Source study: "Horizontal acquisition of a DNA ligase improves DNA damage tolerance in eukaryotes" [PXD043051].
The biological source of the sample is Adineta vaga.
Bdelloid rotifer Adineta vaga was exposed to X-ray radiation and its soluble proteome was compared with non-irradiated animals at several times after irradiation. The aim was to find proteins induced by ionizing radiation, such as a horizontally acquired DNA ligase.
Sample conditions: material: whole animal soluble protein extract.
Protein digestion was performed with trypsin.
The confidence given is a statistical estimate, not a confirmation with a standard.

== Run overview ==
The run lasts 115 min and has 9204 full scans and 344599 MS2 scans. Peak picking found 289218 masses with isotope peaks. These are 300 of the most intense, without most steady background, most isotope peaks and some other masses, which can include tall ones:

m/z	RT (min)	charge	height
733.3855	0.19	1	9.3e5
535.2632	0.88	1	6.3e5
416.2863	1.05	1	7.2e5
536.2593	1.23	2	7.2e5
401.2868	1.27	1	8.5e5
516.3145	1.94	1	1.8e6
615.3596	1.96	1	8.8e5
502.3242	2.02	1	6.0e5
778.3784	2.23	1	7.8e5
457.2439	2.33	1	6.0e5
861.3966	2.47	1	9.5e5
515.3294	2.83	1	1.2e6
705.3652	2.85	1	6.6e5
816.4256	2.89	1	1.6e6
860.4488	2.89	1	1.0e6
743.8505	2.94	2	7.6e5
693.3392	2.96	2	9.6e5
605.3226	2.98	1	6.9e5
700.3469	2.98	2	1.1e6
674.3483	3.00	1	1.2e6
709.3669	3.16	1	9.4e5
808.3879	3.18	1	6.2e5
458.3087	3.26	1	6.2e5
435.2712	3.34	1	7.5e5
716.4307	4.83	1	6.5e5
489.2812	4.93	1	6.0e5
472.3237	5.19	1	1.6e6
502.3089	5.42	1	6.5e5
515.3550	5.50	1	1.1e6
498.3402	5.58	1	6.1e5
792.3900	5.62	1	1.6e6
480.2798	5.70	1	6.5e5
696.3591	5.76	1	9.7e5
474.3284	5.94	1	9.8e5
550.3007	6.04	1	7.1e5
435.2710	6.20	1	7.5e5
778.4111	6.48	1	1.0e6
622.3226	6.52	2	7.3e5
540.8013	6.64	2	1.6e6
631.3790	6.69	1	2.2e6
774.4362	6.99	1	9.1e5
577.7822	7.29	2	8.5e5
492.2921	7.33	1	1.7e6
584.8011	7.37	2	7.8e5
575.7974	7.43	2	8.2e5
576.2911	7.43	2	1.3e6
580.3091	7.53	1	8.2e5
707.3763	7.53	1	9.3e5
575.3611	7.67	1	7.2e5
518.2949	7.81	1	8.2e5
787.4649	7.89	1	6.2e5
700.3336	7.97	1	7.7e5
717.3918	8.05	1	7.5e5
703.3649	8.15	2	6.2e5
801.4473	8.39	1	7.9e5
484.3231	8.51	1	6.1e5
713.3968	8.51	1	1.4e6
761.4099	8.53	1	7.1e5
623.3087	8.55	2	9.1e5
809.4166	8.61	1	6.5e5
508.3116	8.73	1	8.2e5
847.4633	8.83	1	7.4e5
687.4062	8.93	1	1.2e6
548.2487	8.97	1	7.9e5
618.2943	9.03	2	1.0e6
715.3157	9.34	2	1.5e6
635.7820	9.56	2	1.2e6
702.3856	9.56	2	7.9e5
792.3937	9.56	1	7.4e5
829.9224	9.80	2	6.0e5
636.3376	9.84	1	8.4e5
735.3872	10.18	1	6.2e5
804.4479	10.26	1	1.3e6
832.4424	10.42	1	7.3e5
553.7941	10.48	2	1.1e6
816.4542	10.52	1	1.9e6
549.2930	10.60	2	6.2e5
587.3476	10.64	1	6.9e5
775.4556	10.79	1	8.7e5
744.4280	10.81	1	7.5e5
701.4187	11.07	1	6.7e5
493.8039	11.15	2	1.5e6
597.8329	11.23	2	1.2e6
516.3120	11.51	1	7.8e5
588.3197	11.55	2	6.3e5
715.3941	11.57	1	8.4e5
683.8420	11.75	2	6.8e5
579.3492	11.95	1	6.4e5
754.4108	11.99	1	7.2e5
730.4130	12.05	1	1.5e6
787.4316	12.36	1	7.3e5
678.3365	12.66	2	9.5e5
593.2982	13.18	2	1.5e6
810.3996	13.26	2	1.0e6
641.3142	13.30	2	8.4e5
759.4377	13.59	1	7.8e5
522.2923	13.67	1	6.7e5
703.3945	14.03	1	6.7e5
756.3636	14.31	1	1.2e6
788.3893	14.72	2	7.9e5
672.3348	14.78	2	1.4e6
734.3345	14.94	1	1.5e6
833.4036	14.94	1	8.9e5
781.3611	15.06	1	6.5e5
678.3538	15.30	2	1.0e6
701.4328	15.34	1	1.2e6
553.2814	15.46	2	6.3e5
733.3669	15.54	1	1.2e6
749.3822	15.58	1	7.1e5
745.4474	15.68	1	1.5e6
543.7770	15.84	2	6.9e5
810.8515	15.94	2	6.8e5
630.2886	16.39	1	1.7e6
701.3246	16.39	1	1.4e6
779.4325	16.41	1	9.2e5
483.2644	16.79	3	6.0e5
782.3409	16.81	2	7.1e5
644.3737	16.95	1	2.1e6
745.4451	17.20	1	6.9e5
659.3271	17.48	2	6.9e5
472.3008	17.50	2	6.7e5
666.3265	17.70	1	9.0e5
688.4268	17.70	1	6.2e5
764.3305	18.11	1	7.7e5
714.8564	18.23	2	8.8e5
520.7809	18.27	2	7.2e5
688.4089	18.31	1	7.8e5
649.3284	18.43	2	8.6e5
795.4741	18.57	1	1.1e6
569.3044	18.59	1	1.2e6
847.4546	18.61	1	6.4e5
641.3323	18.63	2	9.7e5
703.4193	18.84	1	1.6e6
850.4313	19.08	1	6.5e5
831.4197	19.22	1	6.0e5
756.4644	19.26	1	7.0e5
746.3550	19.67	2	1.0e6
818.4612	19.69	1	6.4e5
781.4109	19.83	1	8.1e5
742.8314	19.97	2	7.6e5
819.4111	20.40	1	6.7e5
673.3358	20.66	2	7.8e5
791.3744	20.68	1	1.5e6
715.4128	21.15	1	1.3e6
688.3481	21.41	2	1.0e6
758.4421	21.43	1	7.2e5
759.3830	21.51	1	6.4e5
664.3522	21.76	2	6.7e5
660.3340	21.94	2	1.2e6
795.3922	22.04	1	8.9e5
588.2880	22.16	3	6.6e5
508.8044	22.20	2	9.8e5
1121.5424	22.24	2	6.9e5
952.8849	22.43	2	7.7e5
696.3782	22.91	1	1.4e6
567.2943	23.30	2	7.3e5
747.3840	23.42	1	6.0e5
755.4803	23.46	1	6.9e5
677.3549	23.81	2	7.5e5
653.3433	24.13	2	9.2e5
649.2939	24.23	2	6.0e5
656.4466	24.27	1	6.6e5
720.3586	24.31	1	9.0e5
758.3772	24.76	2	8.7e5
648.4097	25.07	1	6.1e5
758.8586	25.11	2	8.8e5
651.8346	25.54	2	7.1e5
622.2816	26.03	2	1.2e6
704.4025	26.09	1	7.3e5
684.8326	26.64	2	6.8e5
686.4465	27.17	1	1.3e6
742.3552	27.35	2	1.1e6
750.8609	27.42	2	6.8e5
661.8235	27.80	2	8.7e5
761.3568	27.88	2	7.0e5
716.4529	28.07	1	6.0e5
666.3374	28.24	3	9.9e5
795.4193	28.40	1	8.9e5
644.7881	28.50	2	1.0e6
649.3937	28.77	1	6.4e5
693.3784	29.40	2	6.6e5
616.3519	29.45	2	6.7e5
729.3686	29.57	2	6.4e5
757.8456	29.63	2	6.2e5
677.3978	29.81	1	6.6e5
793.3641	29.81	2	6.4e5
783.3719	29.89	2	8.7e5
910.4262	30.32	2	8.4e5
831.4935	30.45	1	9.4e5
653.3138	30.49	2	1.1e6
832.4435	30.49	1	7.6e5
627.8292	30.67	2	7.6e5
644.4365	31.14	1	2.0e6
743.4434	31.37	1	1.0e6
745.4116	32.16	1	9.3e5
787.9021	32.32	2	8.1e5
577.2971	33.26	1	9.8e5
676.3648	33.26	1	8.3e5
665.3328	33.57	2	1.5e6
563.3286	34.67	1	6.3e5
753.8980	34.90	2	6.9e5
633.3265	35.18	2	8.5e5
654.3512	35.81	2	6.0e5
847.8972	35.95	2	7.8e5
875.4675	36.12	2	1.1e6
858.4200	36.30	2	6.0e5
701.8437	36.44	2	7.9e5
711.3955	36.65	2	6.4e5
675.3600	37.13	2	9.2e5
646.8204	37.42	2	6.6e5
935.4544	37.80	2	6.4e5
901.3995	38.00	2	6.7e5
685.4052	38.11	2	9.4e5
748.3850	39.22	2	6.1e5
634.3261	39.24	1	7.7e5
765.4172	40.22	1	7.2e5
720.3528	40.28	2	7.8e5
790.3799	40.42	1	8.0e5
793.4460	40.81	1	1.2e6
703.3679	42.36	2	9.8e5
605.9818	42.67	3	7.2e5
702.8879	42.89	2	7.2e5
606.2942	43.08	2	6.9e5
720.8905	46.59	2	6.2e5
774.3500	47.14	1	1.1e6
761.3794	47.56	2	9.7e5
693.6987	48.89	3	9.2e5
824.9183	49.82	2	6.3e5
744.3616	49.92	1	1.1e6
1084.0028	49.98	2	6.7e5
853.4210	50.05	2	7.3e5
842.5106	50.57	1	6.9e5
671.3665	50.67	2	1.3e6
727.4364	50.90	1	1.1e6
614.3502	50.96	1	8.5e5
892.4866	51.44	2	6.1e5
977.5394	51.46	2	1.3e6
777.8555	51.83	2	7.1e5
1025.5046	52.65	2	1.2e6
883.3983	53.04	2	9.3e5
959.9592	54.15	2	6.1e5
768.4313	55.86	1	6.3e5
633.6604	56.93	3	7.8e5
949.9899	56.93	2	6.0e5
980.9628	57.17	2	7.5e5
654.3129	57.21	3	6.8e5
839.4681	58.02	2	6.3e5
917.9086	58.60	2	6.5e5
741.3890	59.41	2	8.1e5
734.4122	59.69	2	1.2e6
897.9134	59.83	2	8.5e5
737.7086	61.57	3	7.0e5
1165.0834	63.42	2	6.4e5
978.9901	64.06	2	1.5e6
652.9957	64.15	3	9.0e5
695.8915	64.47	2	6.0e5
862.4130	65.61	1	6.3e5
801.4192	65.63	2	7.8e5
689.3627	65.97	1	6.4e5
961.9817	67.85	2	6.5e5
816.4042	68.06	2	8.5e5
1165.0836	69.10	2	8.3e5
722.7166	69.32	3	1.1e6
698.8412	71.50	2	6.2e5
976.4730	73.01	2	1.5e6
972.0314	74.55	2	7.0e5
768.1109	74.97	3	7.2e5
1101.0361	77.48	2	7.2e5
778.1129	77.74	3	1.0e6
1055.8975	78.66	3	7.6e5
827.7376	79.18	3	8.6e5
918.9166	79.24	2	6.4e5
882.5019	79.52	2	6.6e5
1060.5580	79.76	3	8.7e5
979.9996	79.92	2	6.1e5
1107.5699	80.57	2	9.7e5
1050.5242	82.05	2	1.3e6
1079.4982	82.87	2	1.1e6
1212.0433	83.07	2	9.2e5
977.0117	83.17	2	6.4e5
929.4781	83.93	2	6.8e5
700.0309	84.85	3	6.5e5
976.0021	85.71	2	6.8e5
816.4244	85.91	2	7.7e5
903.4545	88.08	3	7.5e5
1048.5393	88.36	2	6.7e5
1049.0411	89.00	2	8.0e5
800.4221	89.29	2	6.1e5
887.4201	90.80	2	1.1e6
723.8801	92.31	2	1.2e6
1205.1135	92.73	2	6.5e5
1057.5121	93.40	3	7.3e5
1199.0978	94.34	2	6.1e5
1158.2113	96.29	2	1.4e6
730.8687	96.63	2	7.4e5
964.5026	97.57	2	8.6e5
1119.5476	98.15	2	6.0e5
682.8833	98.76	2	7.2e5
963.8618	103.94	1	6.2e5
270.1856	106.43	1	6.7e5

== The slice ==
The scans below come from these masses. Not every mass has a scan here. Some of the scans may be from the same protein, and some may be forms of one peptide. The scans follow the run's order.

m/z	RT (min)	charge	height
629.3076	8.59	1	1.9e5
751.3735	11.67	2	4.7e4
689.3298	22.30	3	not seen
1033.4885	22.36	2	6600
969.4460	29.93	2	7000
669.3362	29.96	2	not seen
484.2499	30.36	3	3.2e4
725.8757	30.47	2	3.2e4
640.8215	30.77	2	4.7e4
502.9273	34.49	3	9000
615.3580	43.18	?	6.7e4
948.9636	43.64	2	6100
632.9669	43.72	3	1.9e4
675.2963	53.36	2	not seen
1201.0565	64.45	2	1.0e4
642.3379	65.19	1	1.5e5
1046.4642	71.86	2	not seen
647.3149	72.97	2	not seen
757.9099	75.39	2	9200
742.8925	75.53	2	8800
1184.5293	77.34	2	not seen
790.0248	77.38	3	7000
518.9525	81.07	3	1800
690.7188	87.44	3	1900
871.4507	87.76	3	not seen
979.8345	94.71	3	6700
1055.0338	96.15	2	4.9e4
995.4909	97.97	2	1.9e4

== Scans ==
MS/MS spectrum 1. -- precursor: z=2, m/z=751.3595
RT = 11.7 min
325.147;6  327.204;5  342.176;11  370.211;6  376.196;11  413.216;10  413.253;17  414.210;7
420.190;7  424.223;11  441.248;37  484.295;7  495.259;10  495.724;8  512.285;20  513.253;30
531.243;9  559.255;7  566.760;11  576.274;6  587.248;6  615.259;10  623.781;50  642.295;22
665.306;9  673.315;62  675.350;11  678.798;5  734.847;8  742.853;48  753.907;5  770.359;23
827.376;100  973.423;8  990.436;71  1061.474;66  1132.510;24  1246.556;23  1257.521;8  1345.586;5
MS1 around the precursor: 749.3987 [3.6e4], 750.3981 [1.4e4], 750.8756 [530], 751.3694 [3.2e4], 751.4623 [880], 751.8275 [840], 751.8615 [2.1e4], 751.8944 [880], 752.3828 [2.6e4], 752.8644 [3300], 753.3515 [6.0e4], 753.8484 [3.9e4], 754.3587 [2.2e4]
Proposed sequence: GVVNAAYGQEHNSR
Reliability: 99%
Source protein: Intraflagellar transport protein 56 (OKA104_LOCUS2913, A0A814J4V2, Adineta steineri)
Ions assigned: 827.376 (y7), 990.436 (y8), 1061.474 (y9), 673.315 (y12++), 623.781 (y11++), 742.853 (prec-NH3++), 441.248 (b5), 513.253 (y4), 1132.510 (y10), 770.359 (y6), 1246.556 (y11), 642.295 (y5), 512.285 (b6), 413.253 (a5), 424.223 (b5-NH3), 675.350 (b7), 376.196 (y3), 566.760 (y10++), 495.259 (b6-NH3), 615.259 (y11-NH3++), 531.243 (y9++), 495.724 (y8++), 973.423 (y8-NH3), 420.190 (internal NAAY), 370.211 (b4)

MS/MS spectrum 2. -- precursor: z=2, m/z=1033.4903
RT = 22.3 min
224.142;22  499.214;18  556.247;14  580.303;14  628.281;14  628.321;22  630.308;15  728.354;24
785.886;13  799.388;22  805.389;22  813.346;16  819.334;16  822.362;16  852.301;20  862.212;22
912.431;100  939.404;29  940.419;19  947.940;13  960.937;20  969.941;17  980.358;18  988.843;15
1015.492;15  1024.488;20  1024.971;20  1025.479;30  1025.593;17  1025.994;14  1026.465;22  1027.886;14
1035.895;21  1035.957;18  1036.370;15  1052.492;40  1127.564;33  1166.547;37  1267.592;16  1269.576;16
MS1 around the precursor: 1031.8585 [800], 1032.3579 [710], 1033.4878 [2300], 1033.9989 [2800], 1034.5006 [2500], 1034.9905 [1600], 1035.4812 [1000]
Proposed sequence: KNPESATATNLQAC[Carbamidomethyl]NQYR
Reliability: 90%
Source protein: Intraflagellar transport protein 56 (OKA104_LOCUS2913, A0A814J4V2, Adineta steineri)
Ions assigned: 912.431 (y16++), 1052.492 (y8), 1166.547 (y9), 1127.564 (b11), 1025.479 (prec-NH3++ iso1), 939.404 (y7), 728.354 (b7), 628.321 (b12++), 799.388 (b8), 1024.971 (prec-NH3++), 960.937 (y17-NH3++), 1024.488 (prec-H2O++), 1267.592 (y10)

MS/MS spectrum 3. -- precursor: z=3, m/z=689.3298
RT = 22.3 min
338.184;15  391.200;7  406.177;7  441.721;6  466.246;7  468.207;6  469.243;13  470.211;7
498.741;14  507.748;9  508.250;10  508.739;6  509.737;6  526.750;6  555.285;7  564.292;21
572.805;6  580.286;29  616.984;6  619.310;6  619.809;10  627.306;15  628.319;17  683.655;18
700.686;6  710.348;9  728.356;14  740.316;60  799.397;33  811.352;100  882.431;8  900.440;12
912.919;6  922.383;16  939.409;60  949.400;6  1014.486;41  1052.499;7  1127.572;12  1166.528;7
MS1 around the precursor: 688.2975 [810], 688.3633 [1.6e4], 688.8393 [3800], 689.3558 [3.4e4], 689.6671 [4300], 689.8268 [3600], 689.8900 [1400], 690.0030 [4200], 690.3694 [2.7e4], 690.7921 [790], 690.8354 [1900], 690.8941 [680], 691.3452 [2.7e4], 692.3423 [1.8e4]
The same neutral mass as scan 2, at another charge and at about the same time. Shared peaks include scan 2's b7, b8, b11, b12++, y7, y8 and y9.
Proposed sequence: KNPESATATNLQAC[Carbamidomethyl]NQYR
Reliability: 99%
Source protein: Intraflagellar transport protein 56 (OKA104_LOCUS2913, A0A814J4V2, Adineta steineri)
Ions assigned: 811.352 (y6), 740.316 (y5), 939.409 (y7), 1014.486 (b10), 799.397 (b8), 580.286 (y4), 564.292 (b11++), 683.655 (prec-NH3+++), 628.319 (b12++), 922.383 (y7-NH3), 627.306 (b6), 338.184 (y2), 728.356 (b7), 498.741 (b10-H2O++), 469.243 (b4), 1127.572 (b11), 900.440 (b9), 508.250 (b10++ iso1), 619.809 (b12-NH3++), 507.748 (b10++), 710.348 (b7-H2O), 882.431 (b9-H2O), 466.246 (y3), 1052.499 (y8), 406.177 (y6++), 470.211 (y7++), 391.200 (b8-H2O++), 1166.528 (y9), 555.285 (b11-H2O++), 441.721 (b9-H2O++), 526.750 (y8++), 619.310 (b12-H2O++)

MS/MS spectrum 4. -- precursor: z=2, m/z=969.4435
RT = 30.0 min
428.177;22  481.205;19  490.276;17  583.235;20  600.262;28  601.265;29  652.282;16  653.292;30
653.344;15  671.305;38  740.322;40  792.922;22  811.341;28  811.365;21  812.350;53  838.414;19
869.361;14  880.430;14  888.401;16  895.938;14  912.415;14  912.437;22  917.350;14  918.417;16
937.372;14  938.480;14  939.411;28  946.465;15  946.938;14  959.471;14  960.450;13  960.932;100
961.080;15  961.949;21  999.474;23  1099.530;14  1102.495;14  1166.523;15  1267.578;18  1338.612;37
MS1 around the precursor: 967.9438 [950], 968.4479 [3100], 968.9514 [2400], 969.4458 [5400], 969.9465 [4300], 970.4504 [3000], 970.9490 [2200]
Relative to scan 2, this peptide measures about 128.09 Da lighter. Recurring here: that scan's y7, y9, y10 and y16++. Moved by the same mass: that scan's b7 to 600.262 (b6 here), b8 to 671.305 (b7 here), b11 to 999.474 (b10 here).
Proposed sequence: NPESATATNLQAC[Carbamidomethyl]NQYR
Reliability: 99%
Source protein: Intraflagellar transport protein 56 (OKA104_LOCUS2913, A0A814J4V2, Adineta steineri)
Ions assigned: 960.932 (prec-NH3++), 740.322 (y5), 671.305 (b7), 1338.612 (y11), 653.292 (b7-H2O), 811.341 (y6), 600.262 (b6), 939.411 (y7), 999.474 (b10), 428.177 (b4), 583.235 (b6-NH3), 481.205 (b5-H2O), 1267.578 (y10), 1166.523 (y9), 869.361 (b9-NH3), 912.415 (y16++), 960.450 (prec-H2O++)

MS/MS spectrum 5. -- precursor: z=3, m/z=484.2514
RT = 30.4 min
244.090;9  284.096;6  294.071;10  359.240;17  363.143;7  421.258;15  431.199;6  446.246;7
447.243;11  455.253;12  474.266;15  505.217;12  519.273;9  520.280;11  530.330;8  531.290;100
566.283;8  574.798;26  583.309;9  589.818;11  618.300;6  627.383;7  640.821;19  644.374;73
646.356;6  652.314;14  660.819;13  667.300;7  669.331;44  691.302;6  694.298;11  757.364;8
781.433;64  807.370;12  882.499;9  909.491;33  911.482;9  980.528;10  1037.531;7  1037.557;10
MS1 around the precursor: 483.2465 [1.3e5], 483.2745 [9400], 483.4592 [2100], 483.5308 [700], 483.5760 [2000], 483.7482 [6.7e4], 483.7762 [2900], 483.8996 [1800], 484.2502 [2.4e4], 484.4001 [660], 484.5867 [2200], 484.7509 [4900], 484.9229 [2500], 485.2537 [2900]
Proposed sequence: IGNEGAQHLGDALR
Reliability: 99%
Source protein: ADP ribosyltransferase domain-containing protein (OKA104_LOCUS18449, A0A819BFG5, Adineta steineri)
Ions assigned: 531.290 (y5), 644.374 (y6), 781.433 (y7), 669.331 (y13++), 909.491 (y8), 574.798 (y11-H2O++), 640.821 (y12++), 359.240 (y3), 474.266 (y4), 652.314 (b7-H2O), 660.819 (y13-NH3++), 455.253 (y8++), 807.370 (b8), 980.528 (y9), 1037.557 (y10), 519.273 (y10++), 446.246 (y8-H2O++)

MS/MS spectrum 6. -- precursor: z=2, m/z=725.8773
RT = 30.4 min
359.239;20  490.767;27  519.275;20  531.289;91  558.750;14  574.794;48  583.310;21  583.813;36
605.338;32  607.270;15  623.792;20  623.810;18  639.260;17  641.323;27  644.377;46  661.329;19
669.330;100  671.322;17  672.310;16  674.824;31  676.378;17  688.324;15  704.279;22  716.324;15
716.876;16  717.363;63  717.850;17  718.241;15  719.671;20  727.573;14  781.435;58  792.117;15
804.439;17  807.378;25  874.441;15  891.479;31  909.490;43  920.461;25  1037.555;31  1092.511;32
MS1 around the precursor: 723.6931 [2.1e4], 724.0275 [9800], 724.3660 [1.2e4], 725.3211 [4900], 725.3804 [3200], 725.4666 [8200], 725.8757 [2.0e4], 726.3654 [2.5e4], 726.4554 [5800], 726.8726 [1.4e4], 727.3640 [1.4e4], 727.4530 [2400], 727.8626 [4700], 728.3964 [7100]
Same neutral mass as scan 5, at another charge and at about the same time. The peaks in common include scan 5's y3, y5, y6, y7, y8, y10, y10++ and y13++.
Proposed sequence: IGNEGAQHLGDALR
Reliability: 99%
Source protein: ADP ribosyltransferase domain-containing protein (OKA104_LOCUS18449, A0A819BFG5, Adineta steineri)
Ions assigned: 669.330 (y13++), 531.289 (y5), 717.363 (prec-NH3++), 781.435 (y7), 574.794 (y11-H2O++), 644.377 (y6), 909.490 (y8), 1092.511 (b11), 891.479 (y8-H2O), 1037.555 (y10), 490.767 (y9++), 920.461 (b9), 807.378 (b8), 359.239 (y3), 519.275 (y10++), 716.876 (prec-H2O++)

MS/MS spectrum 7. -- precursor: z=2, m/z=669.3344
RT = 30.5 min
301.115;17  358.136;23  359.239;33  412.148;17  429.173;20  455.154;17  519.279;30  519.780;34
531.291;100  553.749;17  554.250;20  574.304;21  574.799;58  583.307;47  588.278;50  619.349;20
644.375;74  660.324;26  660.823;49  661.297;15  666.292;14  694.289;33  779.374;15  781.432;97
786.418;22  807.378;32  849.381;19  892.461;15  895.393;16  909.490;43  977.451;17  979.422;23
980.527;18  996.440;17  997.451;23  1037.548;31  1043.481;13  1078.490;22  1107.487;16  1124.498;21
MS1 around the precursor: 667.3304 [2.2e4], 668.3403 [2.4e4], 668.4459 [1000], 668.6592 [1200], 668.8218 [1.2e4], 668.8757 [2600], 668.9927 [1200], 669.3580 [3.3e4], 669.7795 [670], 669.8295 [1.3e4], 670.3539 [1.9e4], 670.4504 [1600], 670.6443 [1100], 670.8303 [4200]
Relative to scan 5, the neutral mass is about 113.08 Da lighter. Recurring here: that scan's y3, y5, y6, y7, y8, y9, y10 and y10++. Moved by the same mass: scan 5's b8 to 694.289 (b7 here).
Proposed sequence: GNEGAQHLGDALR
Reliability: 99%
Source protein: ADP ribosyltransferase domain-containing protein (OKA104_LOCUS18449, A0A819BFG5, Adineta steineri)
Ions assigned: 531.291 (y5), 781.432 (y7), 644.375 (y6), 574.799 (y11-H2O++), 660.823 (prec-NH3++), 909.490 (y8), 519.780 (y10++ iso1), 359.239 (y3), 694.289 (b7), 807.378 (b8), 1037.548 (y10), 519.279 (y10++), 660.324 (prec-H2O++), 358.136 (b4), 979.422 (b10), 429.173 (b5), 980.527 (y9), 301.115 (b3), 412.148 (b5-NH3), 892.461 (y8-NH3), 666.292 (a7)

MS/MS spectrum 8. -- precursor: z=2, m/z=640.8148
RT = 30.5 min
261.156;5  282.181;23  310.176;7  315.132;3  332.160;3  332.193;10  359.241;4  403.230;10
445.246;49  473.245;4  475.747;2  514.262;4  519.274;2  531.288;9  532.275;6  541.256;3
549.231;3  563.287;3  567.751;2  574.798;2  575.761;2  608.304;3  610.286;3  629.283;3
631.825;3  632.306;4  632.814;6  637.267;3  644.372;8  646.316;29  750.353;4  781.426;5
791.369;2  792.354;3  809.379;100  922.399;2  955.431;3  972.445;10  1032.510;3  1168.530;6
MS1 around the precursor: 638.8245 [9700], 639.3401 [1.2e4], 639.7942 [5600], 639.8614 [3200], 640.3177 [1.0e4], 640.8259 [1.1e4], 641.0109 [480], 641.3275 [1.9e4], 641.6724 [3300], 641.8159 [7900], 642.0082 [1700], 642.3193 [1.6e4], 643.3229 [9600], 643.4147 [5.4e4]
Relative to scan 7, the neutral mass is about 57.04 Da lighter. Recurring here: scan 7's y3, y5, y6, y7 and y10++. Shifted by that mass: scan 7's b8 to 750.353 (b7 here), b10 to 922.399 (b9 here).
Proposed sequence: NEGAQHLGDALR
Reliability: 70%
Source protein: ADP ribosyltransferase domain-containing protein (OKA104_LOCUS18449, A0A819BFG5, Adineta steineri), if the peptide is right
Ions assigned: 531.288 (y5), 644.372 (y6), 632.814 (prec-NH3++ iso1), 781.426 (y7), 632.306 (prec-NH3++), 514.262 (y5-NH3), 359.241 (y3), 750.353 (b7), 637.267 (b6), 574.798 (y11-H2O++), 922.399 (b9), 519.274 (y10++)

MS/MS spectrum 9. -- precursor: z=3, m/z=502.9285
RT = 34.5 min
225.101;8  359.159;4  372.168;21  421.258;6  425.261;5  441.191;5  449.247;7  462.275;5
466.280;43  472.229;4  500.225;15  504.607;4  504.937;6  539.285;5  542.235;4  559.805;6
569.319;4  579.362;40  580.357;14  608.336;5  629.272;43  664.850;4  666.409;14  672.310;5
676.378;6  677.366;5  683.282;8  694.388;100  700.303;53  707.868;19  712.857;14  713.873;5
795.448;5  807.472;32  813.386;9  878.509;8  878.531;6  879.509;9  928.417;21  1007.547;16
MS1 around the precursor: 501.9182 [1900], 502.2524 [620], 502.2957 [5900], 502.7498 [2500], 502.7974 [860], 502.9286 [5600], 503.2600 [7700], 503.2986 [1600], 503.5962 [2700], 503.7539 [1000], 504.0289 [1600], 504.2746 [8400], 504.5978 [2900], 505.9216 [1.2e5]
Proposed sequence: SHFQEALDIYKR
Reliability: 99%
Source protein: Intraflagellar transport protein 56 (OKA104_LOCUS2913, A0A814J4V2, Adineta steineri)
Ions assigned: 694.388 (y5), 700.303 (b6), 466.280 (y3), 629.272 (b5), 579.362 (y4), 807.472 (y6), 372.168 (b3), 928.417 (b8), 1007.547 (y8), 500.225 (b4), 813.386 (b7), 683.282 (b6-NH3), 878.509 (y7), 225.101 (b2), 449.247 (y3-NH3), 676.378 (y5-H2O), 677.366 (y5-NH3), 672.310 (a6), 472.229 (a4), 542.235 (internal HFQE)

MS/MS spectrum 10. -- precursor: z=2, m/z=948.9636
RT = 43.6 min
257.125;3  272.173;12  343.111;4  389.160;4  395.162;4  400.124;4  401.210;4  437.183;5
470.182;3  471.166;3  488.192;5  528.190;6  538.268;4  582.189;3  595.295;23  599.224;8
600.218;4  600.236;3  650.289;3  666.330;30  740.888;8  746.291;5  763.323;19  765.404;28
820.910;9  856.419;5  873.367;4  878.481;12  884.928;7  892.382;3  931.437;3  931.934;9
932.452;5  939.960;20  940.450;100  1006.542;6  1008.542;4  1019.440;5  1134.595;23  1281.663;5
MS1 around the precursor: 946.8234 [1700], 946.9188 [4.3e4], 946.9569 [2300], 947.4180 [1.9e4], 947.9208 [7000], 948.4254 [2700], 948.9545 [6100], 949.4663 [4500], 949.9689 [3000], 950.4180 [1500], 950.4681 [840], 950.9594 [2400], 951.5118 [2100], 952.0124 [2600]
Proposed sequence: QGAC[Carbamidomethyl]AGAFQQIVAGHEPR
Reliability: 99%
Source protein: Intraflagellar transport protein 56 (OKA104_LOCUS2913, A0A814J4V2, Adineta steineri)
Ions assigned: 940.450 (prec-NH3++), 666.330 (y6), 765.404 (y7), 595.295 (y5), 1134.595 (y10), 939.960 (prec-H2O++), 763.323 (b8), 272.173 (y2), 878.481 (y8), 820.910 (y15++), 599.224 (b7-NH3), 740.888 (y14++), 884.928 (y17++), 528.190 (b6-NH3), 1006.542 (y9), 856.419 (y16++), 1281.663 (y11), 1019.440 (b10), 488.192 (b5), 746.291 (b8-NH3), 538.268 (y4), 873.367 (b9-H2O), 400.124 (b4-NH3), 401.210 (y3), 470.182 (b5-H2O), 257.125 (b3), 471.166 (b5-NH3)

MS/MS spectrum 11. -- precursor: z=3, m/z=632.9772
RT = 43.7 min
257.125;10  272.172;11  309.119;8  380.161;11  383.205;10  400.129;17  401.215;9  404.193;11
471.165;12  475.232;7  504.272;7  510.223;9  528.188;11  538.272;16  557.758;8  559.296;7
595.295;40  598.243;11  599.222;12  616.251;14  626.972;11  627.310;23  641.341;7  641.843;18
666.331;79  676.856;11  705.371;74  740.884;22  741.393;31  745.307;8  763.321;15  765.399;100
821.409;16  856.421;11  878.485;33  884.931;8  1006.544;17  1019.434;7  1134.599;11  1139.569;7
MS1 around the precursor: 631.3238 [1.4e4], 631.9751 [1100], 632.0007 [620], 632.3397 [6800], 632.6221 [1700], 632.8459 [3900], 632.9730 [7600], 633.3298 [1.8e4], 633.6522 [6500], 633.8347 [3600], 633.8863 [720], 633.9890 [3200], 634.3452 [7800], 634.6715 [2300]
The same neutral mass as scan 10, in a different charge state and at about the same time. The peaks in common include that scan's y6, y7, y8, y9, y10, y14++, y16++ and y17++.
Proposed sequence: QGAC[Carbamidomethyl]AGAFQQIVAGHEPR
Reliability: 99%
Source protein: Intraflagellar transport protein 56 (OKA104_LOCUS2913, A0A814J4V2, Adineta steineri)
Ions assigned: 765.399 (y7), 666.331 (y6), 705.371 (y13++), 595.295 (y5), 878.485 (y8), 627.310 (prec-H2O+++ iso1), 740.884 (y14++), 400.129 (b4-NH3), 1006.544 (y9), 538.272 (y4), 763.321 (b8), 616.251 (b7), 471.165 (b5-NH3), 599.222 (b7-NH3), 676.856 (y12++), 598.243 (b7-H2O), 528.188 (b6-NH3), 626.972 (prec-H2O+++), 272.172 (y2), 404.193 (internal FQQ), 1134.599 (y10), 856.421 (y16++), 383.205 (y7++), 257.125 (b3), 401.215 (y3), 884.931 (y17++), 745.307 (b8-H2O), 1019.434 (b10), 641.341 (y11++), 475.232 (internal AFQQ), 559.296 (y10-NH3++)

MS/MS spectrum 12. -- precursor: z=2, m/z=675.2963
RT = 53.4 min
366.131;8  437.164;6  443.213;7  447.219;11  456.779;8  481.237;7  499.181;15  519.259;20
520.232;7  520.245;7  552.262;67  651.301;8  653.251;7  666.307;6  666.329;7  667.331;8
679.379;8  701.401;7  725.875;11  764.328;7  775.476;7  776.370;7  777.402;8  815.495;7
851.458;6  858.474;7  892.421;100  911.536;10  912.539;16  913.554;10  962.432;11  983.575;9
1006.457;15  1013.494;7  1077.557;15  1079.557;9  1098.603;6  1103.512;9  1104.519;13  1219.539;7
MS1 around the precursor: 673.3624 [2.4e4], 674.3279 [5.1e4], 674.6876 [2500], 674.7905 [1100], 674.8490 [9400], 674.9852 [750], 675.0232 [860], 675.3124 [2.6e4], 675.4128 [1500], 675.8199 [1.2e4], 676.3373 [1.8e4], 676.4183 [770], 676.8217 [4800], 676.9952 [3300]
Proposed sequence: MDPNPEFWEGK
Reliability: 99%
Source protein: Intraflagellar transport protein 56 (OKA104_LOCUS2913, A0A814J4V2, Adineta steineri)
Ions assigned: 892.421 (y7), 552.262 (y9++), 519.259 (y4), 1006.457 (y8), 1104.519 (y9 iso1), 1103.512 (y9), 666.329 (y5)

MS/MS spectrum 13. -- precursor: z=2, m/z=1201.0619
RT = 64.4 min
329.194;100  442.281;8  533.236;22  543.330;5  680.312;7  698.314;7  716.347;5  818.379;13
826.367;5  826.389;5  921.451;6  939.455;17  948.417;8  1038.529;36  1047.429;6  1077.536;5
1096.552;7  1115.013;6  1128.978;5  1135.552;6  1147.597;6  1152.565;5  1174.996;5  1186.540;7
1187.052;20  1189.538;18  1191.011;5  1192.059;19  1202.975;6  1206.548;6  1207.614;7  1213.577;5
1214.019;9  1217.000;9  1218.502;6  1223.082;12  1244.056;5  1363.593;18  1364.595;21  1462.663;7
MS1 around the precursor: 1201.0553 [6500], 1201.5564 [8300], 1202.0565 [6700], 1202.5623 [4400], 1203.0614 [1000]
Proposed sequence: TAQSYFQLVGGSASE[Carbamidomethyl]C[Carbamidomethyl]DTIPGR
Reliability: 35%
Source protein: Intraflagellar transport protein 56 (OKA104_LOCUS2913, A0A814J4V2, Adineta steineri), if the peptide is right
Ions assigned: 329.194 (y3), 1038.529 (b9), 533.236 (b5-H2O), 1364.595 (y13 iso1), 1192.059 (prec-H2O++), 1363.593 (y13), 939.455 (b8), 818.379 (y7), 442.281 (y4), 680.312 (b6-H2O), 1462.663 (y14), 698.314 (b6), 921.451 (b8-H2O), 1135.552 (b11-NH3), 1115.013 (y20++), 1077.536 (b10-H2O), 826.367 (b7), 543.330 (y5), 1152.565 (b11)

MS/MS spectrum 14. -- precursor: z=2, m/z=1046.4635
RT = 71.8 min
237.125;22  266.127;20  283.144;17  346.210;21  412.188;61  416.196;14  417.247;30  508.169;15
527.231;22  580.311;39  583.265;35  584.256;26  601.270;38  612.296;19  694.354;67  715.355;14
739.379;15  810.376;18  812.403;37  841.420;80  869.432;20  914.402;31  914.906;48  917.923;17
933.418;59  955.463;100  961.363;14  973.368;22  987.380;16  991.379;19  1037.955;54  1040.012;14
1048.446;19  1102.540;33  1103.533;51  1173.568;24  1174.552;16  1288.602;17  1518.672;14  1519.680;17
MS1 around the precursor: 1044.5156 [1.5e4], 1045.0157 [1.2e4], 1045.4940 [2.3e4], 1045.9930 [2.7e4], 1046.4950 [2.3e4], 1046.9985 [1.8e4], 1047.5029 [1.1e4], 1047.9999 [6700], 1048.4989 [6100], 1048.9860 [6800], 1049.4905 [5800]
Proposed sequence: TYFYNDDAFNFNYAQAK
Reliability: 99%
Source protein: a variant or close relative of Intraflagellar transport protein 56 (OKA104_LOCUS2913, A0A814J4V2, Adineta steineri)
Ions assigned: 955.463 (y8), 841.420 (y7), 694.354 (y6), 412.188 (b3), 1037.955 (prec-NH3++), 914.906 (y15++ iso1), 580.311 (y5), 1102.540 (y9), 914.402 (y15++), 417.247 (y4), 1173.568 (y10), 973.368 (b8-NH3), 237.125 (a2), 346.210 (y3), 1288.602 (y11), 508.169 (internal YNDD)

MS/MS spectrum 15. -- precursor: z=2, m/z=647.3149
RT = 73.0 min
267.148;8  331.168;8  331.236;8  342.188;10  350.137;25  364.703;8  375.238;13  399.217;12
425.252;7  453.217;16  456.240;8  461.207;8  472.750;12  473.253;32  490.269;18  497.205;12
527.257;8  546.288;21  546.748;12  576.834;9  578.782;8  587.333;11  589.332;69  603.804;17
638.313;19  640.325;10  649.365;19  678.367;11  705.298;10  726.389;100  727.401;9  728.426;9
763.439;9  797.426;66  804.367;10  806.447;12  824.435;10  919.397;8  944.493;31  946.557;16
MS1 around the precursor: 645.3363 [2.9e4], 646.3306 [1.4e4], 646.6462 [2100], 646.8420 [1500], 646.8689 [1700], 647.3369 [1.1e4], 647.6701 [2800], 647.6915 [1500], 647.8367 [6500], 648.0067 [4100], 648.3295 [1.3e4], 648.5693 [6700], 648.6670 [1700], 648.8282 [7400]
Proposed sequence: NDAFWAVDSIR
Reliability: 30%
Source protein: Methyltransferase FkbM domain-containing protein (EDS130_LOCUS14288, A0A814FXQ7, Adineta ricciae), if the peptide is right
Ions assigned: 589.332 (y5), 638.313 (prec-H2O++), 490.269 (y4), 375.238 (y3), 705.298 (b6), 804.367 (b7), 919.397 (b8)

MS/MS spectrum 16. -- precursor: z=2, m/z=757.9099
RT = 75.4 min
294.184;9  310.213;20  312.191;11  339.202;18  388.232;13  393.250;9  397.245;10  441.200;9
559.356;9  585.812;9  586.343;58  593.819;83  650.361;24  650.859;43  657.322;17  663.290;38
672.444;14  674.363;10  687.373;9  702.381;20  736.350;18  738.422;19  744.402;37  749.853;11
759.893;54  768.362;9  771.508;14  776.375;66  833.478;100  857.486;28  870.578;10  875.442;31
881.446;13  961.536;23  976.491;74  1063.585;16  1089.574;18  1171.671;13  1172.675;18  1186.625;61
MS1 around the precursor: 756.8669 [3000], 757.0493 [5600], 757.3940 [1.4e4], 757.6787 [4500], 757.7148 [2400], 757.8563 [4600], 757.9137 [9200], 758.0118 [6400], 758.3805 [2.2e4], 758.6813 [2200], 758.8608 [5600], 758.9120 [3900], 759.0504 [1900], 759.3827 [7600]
Proposed sequence: DVEPLQPAEYILK
Reliability: 85%
Source protein: Intraflagellar transport protein 56 (OKA104_LOCUS2913, A0A814J4V2, Adineta steineri)
Ions assigned: 833.478 (y7), 586.343 (y10++), 650.859 (y11++), 961.536 (y8), 339.202 (internal PLQ), 1172.675 (y10 iso1), 1171.671 (y10), 441.200 (b4), 687.373 (internal PAEYIL)
Likely also present: ITLPITVIC[Carbamidomethyl]DNVR (2+, m/z 757.43): 388.232 (y3), 663.290 (y5), 776.375 (y6), 875.442 (y7), 976.491 (y8), 1089.574 (y9), 1186.625 (y10)

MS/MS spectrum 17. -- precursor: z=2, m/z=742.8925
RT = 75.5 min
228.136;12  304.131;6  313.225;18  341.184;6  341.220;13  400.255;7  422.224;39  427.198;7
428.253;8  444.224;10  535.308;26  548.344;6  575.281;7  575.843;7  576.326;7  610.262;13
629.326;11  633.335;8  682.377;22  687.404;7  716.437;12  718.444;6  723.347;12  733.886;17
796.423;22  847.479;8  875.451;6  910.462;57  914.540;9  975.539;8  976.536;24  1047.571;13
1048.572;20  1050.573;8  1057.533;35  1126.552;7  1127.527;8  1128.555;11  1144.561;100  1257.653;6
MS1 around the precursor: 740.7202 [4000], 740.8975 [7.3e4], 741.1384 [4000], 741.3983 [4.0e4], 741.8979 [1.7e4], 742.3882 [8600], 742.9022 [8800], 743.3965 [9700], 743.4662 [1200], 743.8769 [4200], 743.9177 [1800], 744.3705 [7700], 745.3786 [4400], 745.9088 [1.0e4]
Proposed sequence: GGLLSFNNFLSTSK
Reliability: 40%
Could also be: GGLISFNNFLSTSK (prob. 40%)
These differ only by I and L, which have the same mass.
Source protein: ADP ribosyltransferase domain-containing protein (OKA104_LOCUS18449, A0A819BFG5, Adineta steineri)
Ions assigned for the first candidate: 1144.561 (y10), 910.462 (y8), 422.224 (y4), 1057.533 (y9), 535.308 (y5), 682.377 (y6), 796.423 (y7), 313.225 (a4), 733.886 (prec-H2O++), 341.220 (b4), 228.136 (b3), 629.326 (y11++), 1127.527 (y10-NH3), 428.253 (b5), 400.255 (a5), 1126.552 (y10-H2O), 1257.653 (y11)

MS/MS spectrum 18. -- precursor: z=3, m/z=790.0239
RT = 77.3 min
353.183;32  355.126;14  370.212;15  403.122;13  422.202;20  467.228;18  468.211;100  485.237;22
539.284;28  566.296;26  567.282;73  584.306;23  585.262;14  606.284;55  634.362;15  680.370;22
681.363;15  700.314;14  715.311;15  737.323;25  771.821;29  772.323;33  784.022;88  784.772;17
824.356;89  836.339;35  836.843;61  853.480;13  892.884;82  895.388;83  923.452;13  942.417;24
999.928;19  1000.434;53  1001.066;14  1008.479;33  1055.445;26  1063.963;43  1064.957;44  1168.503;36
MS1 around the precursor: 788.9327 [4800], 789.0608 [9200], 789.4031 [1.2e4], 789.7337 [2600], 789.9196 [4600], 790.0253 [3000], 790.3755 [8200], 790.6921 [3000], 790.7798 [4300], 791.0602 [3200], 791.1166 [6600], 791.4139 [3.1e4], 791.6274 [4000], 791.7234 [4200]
Proposed sequence: QLQDVIEDQMC[Carbamidomethyl]LASMHYMR
Reliability: 99%
Source protein: Intraflagellar transport protein 56 (OKA104_LOCUS2913, A0A814J4V2, Adineta steineri)
Ions assigned: 468.211 (b4-NH3), 824.356 (y6), 784.022 (prec-H2O+++), 895.388 (y7), 892.884 (y14++), 567.282 (b5-NH3), 836.843 (y13++ iso1), 606.284 (y4), 1063.963 (y17++), 1168.503 (y9), 836.339 (y13++), 1008.479 (y8), 772.323 (y12++ iso1), 353.183 (b3-NH3), 771.821 (y12++), 566.296 (b5-H2O), 1055.445 (y17-NH3++), 737.323 (y5), 942.417 (y15++), 584.306 (b5), 485.237 (b4), 680.370 (b6-NH3), 999.928 (y16++), 467.228 (b4-H2O), 370.212 (b3), 923.452 (b8-H2O)

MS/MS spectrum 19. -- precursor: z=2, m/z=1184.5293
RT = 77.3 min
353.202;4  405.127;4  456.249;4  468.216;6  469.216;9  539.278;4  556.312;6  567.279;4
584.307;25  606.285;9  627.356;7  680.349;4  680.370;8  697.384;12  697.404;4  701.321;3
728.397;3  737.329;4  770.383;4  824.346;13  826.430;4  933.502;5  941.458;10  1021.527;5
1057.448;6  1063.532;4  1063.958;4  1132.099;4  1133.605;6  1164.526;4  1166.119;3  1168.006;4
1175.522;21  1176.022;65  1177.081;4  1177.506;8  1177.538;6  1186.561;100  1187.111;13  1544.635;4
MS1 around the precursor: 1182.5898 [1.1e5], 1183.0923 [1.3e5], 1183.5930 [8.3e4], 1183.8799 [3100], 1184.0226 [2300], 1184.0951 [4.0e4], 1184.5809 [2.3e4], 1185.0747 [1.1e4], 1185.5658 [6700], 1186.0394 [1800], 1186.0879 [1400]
The same neutral mass as scan 18, in a different charge state and at about the same time. The peaks in common include scan 18's b5, y4, y5, y6 and y17++.
Proposed sequence: QLQDVIEDQMC[Carbamidomethyl]LASMHYMR
Reliability: 99%
Source protein: Intraflagellar transport protein 56 (OKA104_LOCUS2913, A0A814J4V2, Adineta steineri)
Ions assigned: 1176.022 (prec-NH3++), 584.307 (b5), 1175.522 (prec-H2O++), 824.346 (y6), 697.384 (b6), 941.458 (b8), 469.216 (y3), 606.285 (y4), 680.370 (b6-NH3), 556.312 (a5), 468.216 (b4-NH3), 737.329 (y5), 826.430 (b7), 567.279 (b5-NH3), 1063.958 (y17++)

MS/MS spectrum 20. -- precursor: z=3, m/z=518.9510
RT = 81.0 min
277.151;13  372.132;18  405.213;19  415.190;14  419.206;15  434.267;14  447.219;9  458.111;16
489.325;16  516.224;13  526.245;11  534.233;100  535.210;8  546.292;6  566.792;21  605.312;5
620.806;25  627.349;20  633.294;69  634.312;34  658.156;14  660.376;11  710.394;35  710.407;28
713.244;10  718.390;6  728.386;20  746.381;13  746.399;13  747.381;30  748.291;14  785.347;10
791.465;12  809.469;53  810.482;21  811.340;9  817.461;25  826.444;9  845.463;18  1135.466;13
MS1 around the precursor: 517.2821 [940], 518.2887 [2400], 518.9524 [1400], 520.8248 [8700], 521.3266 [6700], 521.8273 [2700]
Proposed sequence: RFDDVIVYLSSIK
Reliability: 60%
Could also be: RFDDVLVYLSSIK (prob. 30%)
These differ only by I and L, which have the same mass.
Source protein: Intraflagellar transport protein 56 (OKA104_LOCUS2913, A0A814J4V2, Adineta steineri)
Ions assigned for the first candidate: 534.233 (b4), 633.294 (b5), 809.469 (y7), 710.407 (y6), 817.461 (a7), 728.386 (b6-H2O), 845.463 (b7), 419.206 (b3), 434.267 (y4), 746.381 (b6), 516.224 (b4-H2O), 791.465 (y7-H2O), 718.390 (a6)

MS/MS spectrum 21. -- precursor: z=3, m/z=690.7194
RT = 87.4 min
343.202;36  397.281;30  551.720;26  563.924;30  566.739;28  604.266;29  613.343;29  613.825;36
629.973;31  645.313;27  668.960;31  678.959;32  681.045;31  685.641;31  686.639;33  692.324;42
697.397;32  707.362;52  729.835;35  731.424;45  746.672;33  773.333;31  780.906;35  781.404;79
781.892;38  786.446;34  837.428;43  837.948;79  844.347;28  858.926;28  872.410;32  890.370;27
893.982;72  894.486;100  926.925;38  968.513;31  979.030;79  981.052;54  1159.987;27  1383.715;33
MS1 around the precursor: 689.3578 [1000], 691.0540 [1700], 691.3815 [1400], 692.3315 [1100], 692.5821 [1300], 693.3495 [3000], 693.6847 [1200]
Proposed sequence: no peptide assigned

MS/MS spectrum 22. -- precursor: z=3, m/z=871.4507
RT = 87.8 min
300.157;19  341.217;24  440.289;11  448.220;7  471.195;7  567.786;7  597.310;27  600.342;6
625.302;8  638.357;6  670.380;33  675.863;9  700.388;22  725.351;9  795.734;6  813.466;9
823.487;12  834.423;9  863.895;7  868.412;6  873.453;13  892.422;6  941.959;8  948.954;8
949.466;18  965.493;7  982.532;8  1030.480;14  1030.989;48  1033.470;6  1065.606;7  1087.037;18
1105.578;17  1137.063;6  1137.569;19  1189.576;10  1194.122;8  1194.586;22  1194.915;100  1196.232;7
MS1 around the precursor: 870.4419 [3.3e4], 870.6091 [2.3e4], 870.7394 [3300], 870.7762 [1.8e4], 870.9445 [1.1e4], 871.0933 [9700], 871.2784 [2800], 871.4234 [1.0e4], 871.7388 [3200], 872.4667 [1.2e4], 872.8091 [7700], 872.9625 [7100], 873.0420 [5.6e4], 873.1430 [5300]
Proposed sequence: LNLVIYYLKEDDLEHAYELMK
Reliability: 90%
Source protein: Intraflagellar transport protein 56 (OKA104_LOCUS2913, A0A814J4V2, Adineta steineri)
Ions assigned: 341.217 (b3), 1087.037 (y17++), 1030.480 (y16++), 440.289 (b4), 948.954 (y15++), 965.493 (b16++), 795.734 (y19+++)

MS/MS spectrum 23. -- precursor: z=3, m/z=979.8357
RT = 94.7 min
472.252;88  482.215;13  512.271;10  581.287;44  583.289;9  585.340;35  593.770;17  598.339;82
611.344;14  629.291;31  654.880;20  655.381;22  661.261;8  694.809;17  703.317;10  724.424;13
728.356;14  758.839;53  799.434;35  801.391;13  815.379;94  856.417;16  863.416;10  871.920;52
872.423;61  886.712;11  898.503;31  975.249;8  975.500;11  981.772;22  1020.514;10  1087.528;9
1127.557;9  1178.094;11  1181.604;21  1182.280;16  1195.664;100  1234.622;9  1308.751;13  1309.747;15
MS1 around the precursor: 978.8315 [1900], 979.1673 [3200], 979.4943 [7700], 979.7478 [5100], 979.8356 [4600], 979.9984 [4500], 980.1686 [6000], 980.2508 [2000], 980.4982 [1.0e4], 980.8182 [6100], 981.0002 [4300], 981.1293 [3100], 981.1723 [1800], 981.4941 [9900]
Proposed sequence: HNMVVFQGGEGALQILPPLVDVIPEAR and a calcium ion in place of two protons (+37.947 Da), position not fixed by the fragments
Reliability: 40%
Source protein: a variant or close relative of Intraflagellar transport protein 56 (OKA104_LOCUS2913, A0A814J4V2, Adineta steineri), if the peptide is right
Ions assigned: 472.252 (y4), 581.287 (b5), 799.434 (y7), 585.340 (y5), 898.503 (y8), 856.417 (b7), 728.356 (b6), 482.215 (b4), 1020.514 (b19++), 1127.557 (b21++)

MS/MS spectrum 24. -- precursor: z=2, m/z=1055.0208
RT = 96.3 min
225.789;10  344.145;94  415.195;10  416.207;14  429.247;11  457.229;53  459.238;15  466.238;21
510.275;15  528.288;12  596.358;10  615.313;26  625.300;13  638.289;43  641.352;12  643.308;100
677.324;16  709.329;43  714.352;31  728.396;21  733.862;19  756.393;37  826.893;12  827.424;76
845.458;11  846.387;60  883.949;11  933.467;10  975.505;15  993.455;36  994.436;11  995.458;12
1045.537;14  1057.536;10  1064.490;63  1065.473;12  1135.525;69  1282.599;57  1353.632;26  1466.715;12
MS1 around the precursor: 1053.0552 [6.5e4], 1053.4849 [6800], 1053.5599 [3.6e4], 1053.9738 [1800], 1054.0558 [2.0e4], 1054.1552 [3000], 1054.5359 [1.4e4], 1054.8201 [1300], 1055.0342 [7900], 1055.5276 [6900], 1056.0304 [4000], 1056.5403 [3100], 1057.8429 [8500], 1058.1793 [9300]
Proposed sequence: DLDLWLAFAAFHAGDYQR
Reliability: 99%
Source protein: Intraflagellar transport protein 56 (OKA104_LOCUS2913, A0A814J4V2, Adineta steineri)
Ions assigned: 643.308 (b5), 344.145 (b3), 827.424 (b7), 1135.525 (y10), 1064.490 (y9), 846.387 (y7), 1282.599 (y11), 457.229 (b4), 638.289 (y5), 709.329 (y6), 756.393 (b6), 993.455 (y8), 615.313 (a5), 1353.632 (y12), 466.238 (y3), 728.396 (a6), 733.862 (y13++), 677.324 (y12++), 1045.537 (b9), 625.300 (b5-H2O), 826.893 (y14++), 1466.715 (y13), 415.195 (internal DLW)

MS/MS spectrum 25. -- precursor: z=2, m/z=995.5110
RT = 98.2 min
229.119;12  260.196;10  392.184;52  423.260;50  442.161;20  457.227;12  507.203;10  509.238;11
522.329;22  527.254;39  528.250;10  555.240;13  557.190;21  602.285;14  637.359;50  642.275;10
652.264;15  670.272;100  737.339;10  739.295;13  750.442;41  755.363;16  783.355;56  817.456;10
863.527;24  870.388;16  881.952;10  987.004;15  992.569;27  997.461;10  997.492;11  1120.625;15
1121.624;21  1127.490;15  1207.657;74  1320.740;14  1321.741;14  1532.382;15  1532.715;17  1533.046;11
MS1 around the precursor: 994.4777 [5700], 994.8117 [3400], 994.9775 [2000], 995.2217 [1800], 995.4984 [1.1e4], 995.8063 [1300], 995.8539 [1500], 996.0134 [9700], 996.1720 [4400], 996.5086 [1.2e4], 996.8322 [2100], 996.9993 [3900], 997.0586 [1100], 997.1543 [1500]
Proposed sequence: LDYYDISQEILDVYLK
Reliability: 99%
Source protein: a variant or close relative of Intraflagellar transport protein 56 (OKA104_LOCUS2913, A0A814J4V2, Adineta steineri)
Ions assigned: 670.272 (b5), 1207.657 (y10), 783.355 (b6), 392.184 (b3), 423.260 (y3), 637.359 (y5), 750.442 (y6), 527.254 (a4), 992.569 (y8), 863.527 (y7), 522.329 (y4), 557.190 (internal DYYD), 1121.624 (y9 iso1), 442.161 (internal DYY), 755.363 (a6), 870.388 (b7), 652.264 (b5-H2O), 1120.625 (y9), 1127.490 (b9), 1320.740 (y11), 1321.741 (y11 iso1), 555.240 (b4), 229.119 (b2), 260.196 (y2), 642.275 (a5)

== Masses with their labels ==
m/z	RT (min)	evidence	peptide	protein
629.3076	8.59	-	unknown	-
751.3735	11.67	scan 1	GVVNAAYGQEHNSR	Intraflagellar transport protein 56 (A0A814J4V2)
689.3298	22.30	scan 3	KNPESATATNLQAC[Carbamidomethyl]NQYR	Intraflagellar transport protein 56 (A0A814J4V2)
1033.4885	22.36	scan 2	KNPESATATNLQAC[Carbamidomethyl]NQYR	Intraflagellar transport protein 56 (A0A814J4V2)
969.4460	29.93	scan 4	NPESATATNLQAC[Carbamidomethyl]NQYR	Intraflagellar transport protein 56 (A0A814J4V2)
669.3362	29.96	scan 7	GNEGAQHLGDALR	ADP ribosyltransferase domain-containing protein (A0A819BFG5)
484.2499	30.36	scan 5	IGNEGAQHLGDALR	ADP ribosyltransferase domain-containing protein (A0A819BFG5)
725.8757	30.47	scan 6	IGNEGAQHLGDALR	ADP ribosyltransferase domain-containing protein (A0A819BFG5)
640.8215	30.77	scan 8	NEGAQHLGDALR (uncertain)	ADP ribosyltransferase domain-containing protein (A0A819BFG5), if the peptide is right
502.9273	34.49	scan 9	SHFQEALDIYKR	Intraflagellar transport protein 56 (A0A814J4V2)
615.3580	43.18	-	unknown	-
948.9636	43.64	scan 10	QGAC[Carbamidomethyl]AGAFQQIVAGHEPR	Intraflagellar transport protein 56 (A0A814J4V2)
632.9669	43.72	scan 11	QGAC[Carbamidomethyl]AGAFQQIVAGHEPR	Intraflagellar transport protein 56 (A0A814J4V2)
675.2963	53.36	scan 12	MDPNPEFWEGK	Intraflagellar transport protein 56 (A0A814J4V2)
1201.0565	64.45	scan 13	TAQSYFQLVGGSASE[Carbamidomethyl]C[Carbamidomethyl]DTIPGR (only a guess)	Intraflagellar transport protein 56 (A0A814J4V2), if the peptide is right
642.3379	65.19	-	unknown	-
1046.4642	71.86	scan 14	TYFYNDDAFNFNYAQAK	a variant or close relative of Intraflagellar transport protein 56 (A0A814J4V2)
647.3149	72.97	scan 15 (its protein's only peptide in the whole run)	NDAFWAVDSIR (only a guess)	Methyltransferase FkbM domain-containing protein (A0A814FXQ7), if the peptide is right (rests on one peptide)
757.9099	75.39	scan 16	DVEPLQPAEYILK	Intraflagellar transport protein 56 (A0A814J4V2)
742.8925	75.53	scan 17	GGLLSFNNFLSTSK (I or L uncertain)	ADP ribosyltransferase domain-containing protein (A0A819BFG5)
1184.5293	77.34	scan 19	QLQDVIEDQMC[Carbamidomethyl]LASMHYMR	Intraflagellar transport protein 56 (A0A814J4V2)
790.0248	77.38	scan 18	QLQDVIEDQMC[Carbamidomethyl]LASMHYMR	Intraflagellar transport protein 56 (A0A814J4V2)
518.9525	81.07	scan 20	RFDDVIVYLSSIK (I or L uncertain)	Intraflagellar transport protein 56 (A0A814J4V2)
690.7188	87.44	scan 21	unknown	-
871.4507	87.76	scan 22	LNLVIYYLKEDDLEHAYELMK	Intraflagellar transport protein 56 (A0A814J4V2)
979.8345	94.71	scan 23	HNMVVFQGGEGALQILPPLVDVIPEAR with a calcium ion in place of two protons (+37.947 Da) (unlocalised) (only a guess)	a variant or close relative of Intraflagellar transport protein 56 (A0A814J4V2), if the peptide is right
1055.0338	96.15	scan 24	DLDLWLAFAAFHAGDYQR	Intraflagellar transport protein 56 (A0A814J4V2)
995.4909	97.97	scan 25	LDYYDISQEILDVYLK	a variant or close relative of Intraflagellar transport protein 56 (A0A814J4V2)

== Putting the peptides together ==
- Scans 1, 2, 3, 4, 9, 10, 11, 12, 14, 16, 18, 19, 20, 22, 24 and 25: 13 peptides of Intraflagellar transport protein 56 (OKA104_LOCUS2913, A0A814J4V2, Adineta steineri) or of its close relatives. Scans 13 and 23 may belong here too.
- Scans 5, 6, 7 and 17: 3 peptides of ADP ribosyltransferase domain-containing protein (OKA104_LOCUS18449, A0A819BFG5, Adineta steineri). These scans cover residues 302-315 and 811-824 of its 954 residues. Scan 8 may belong here too.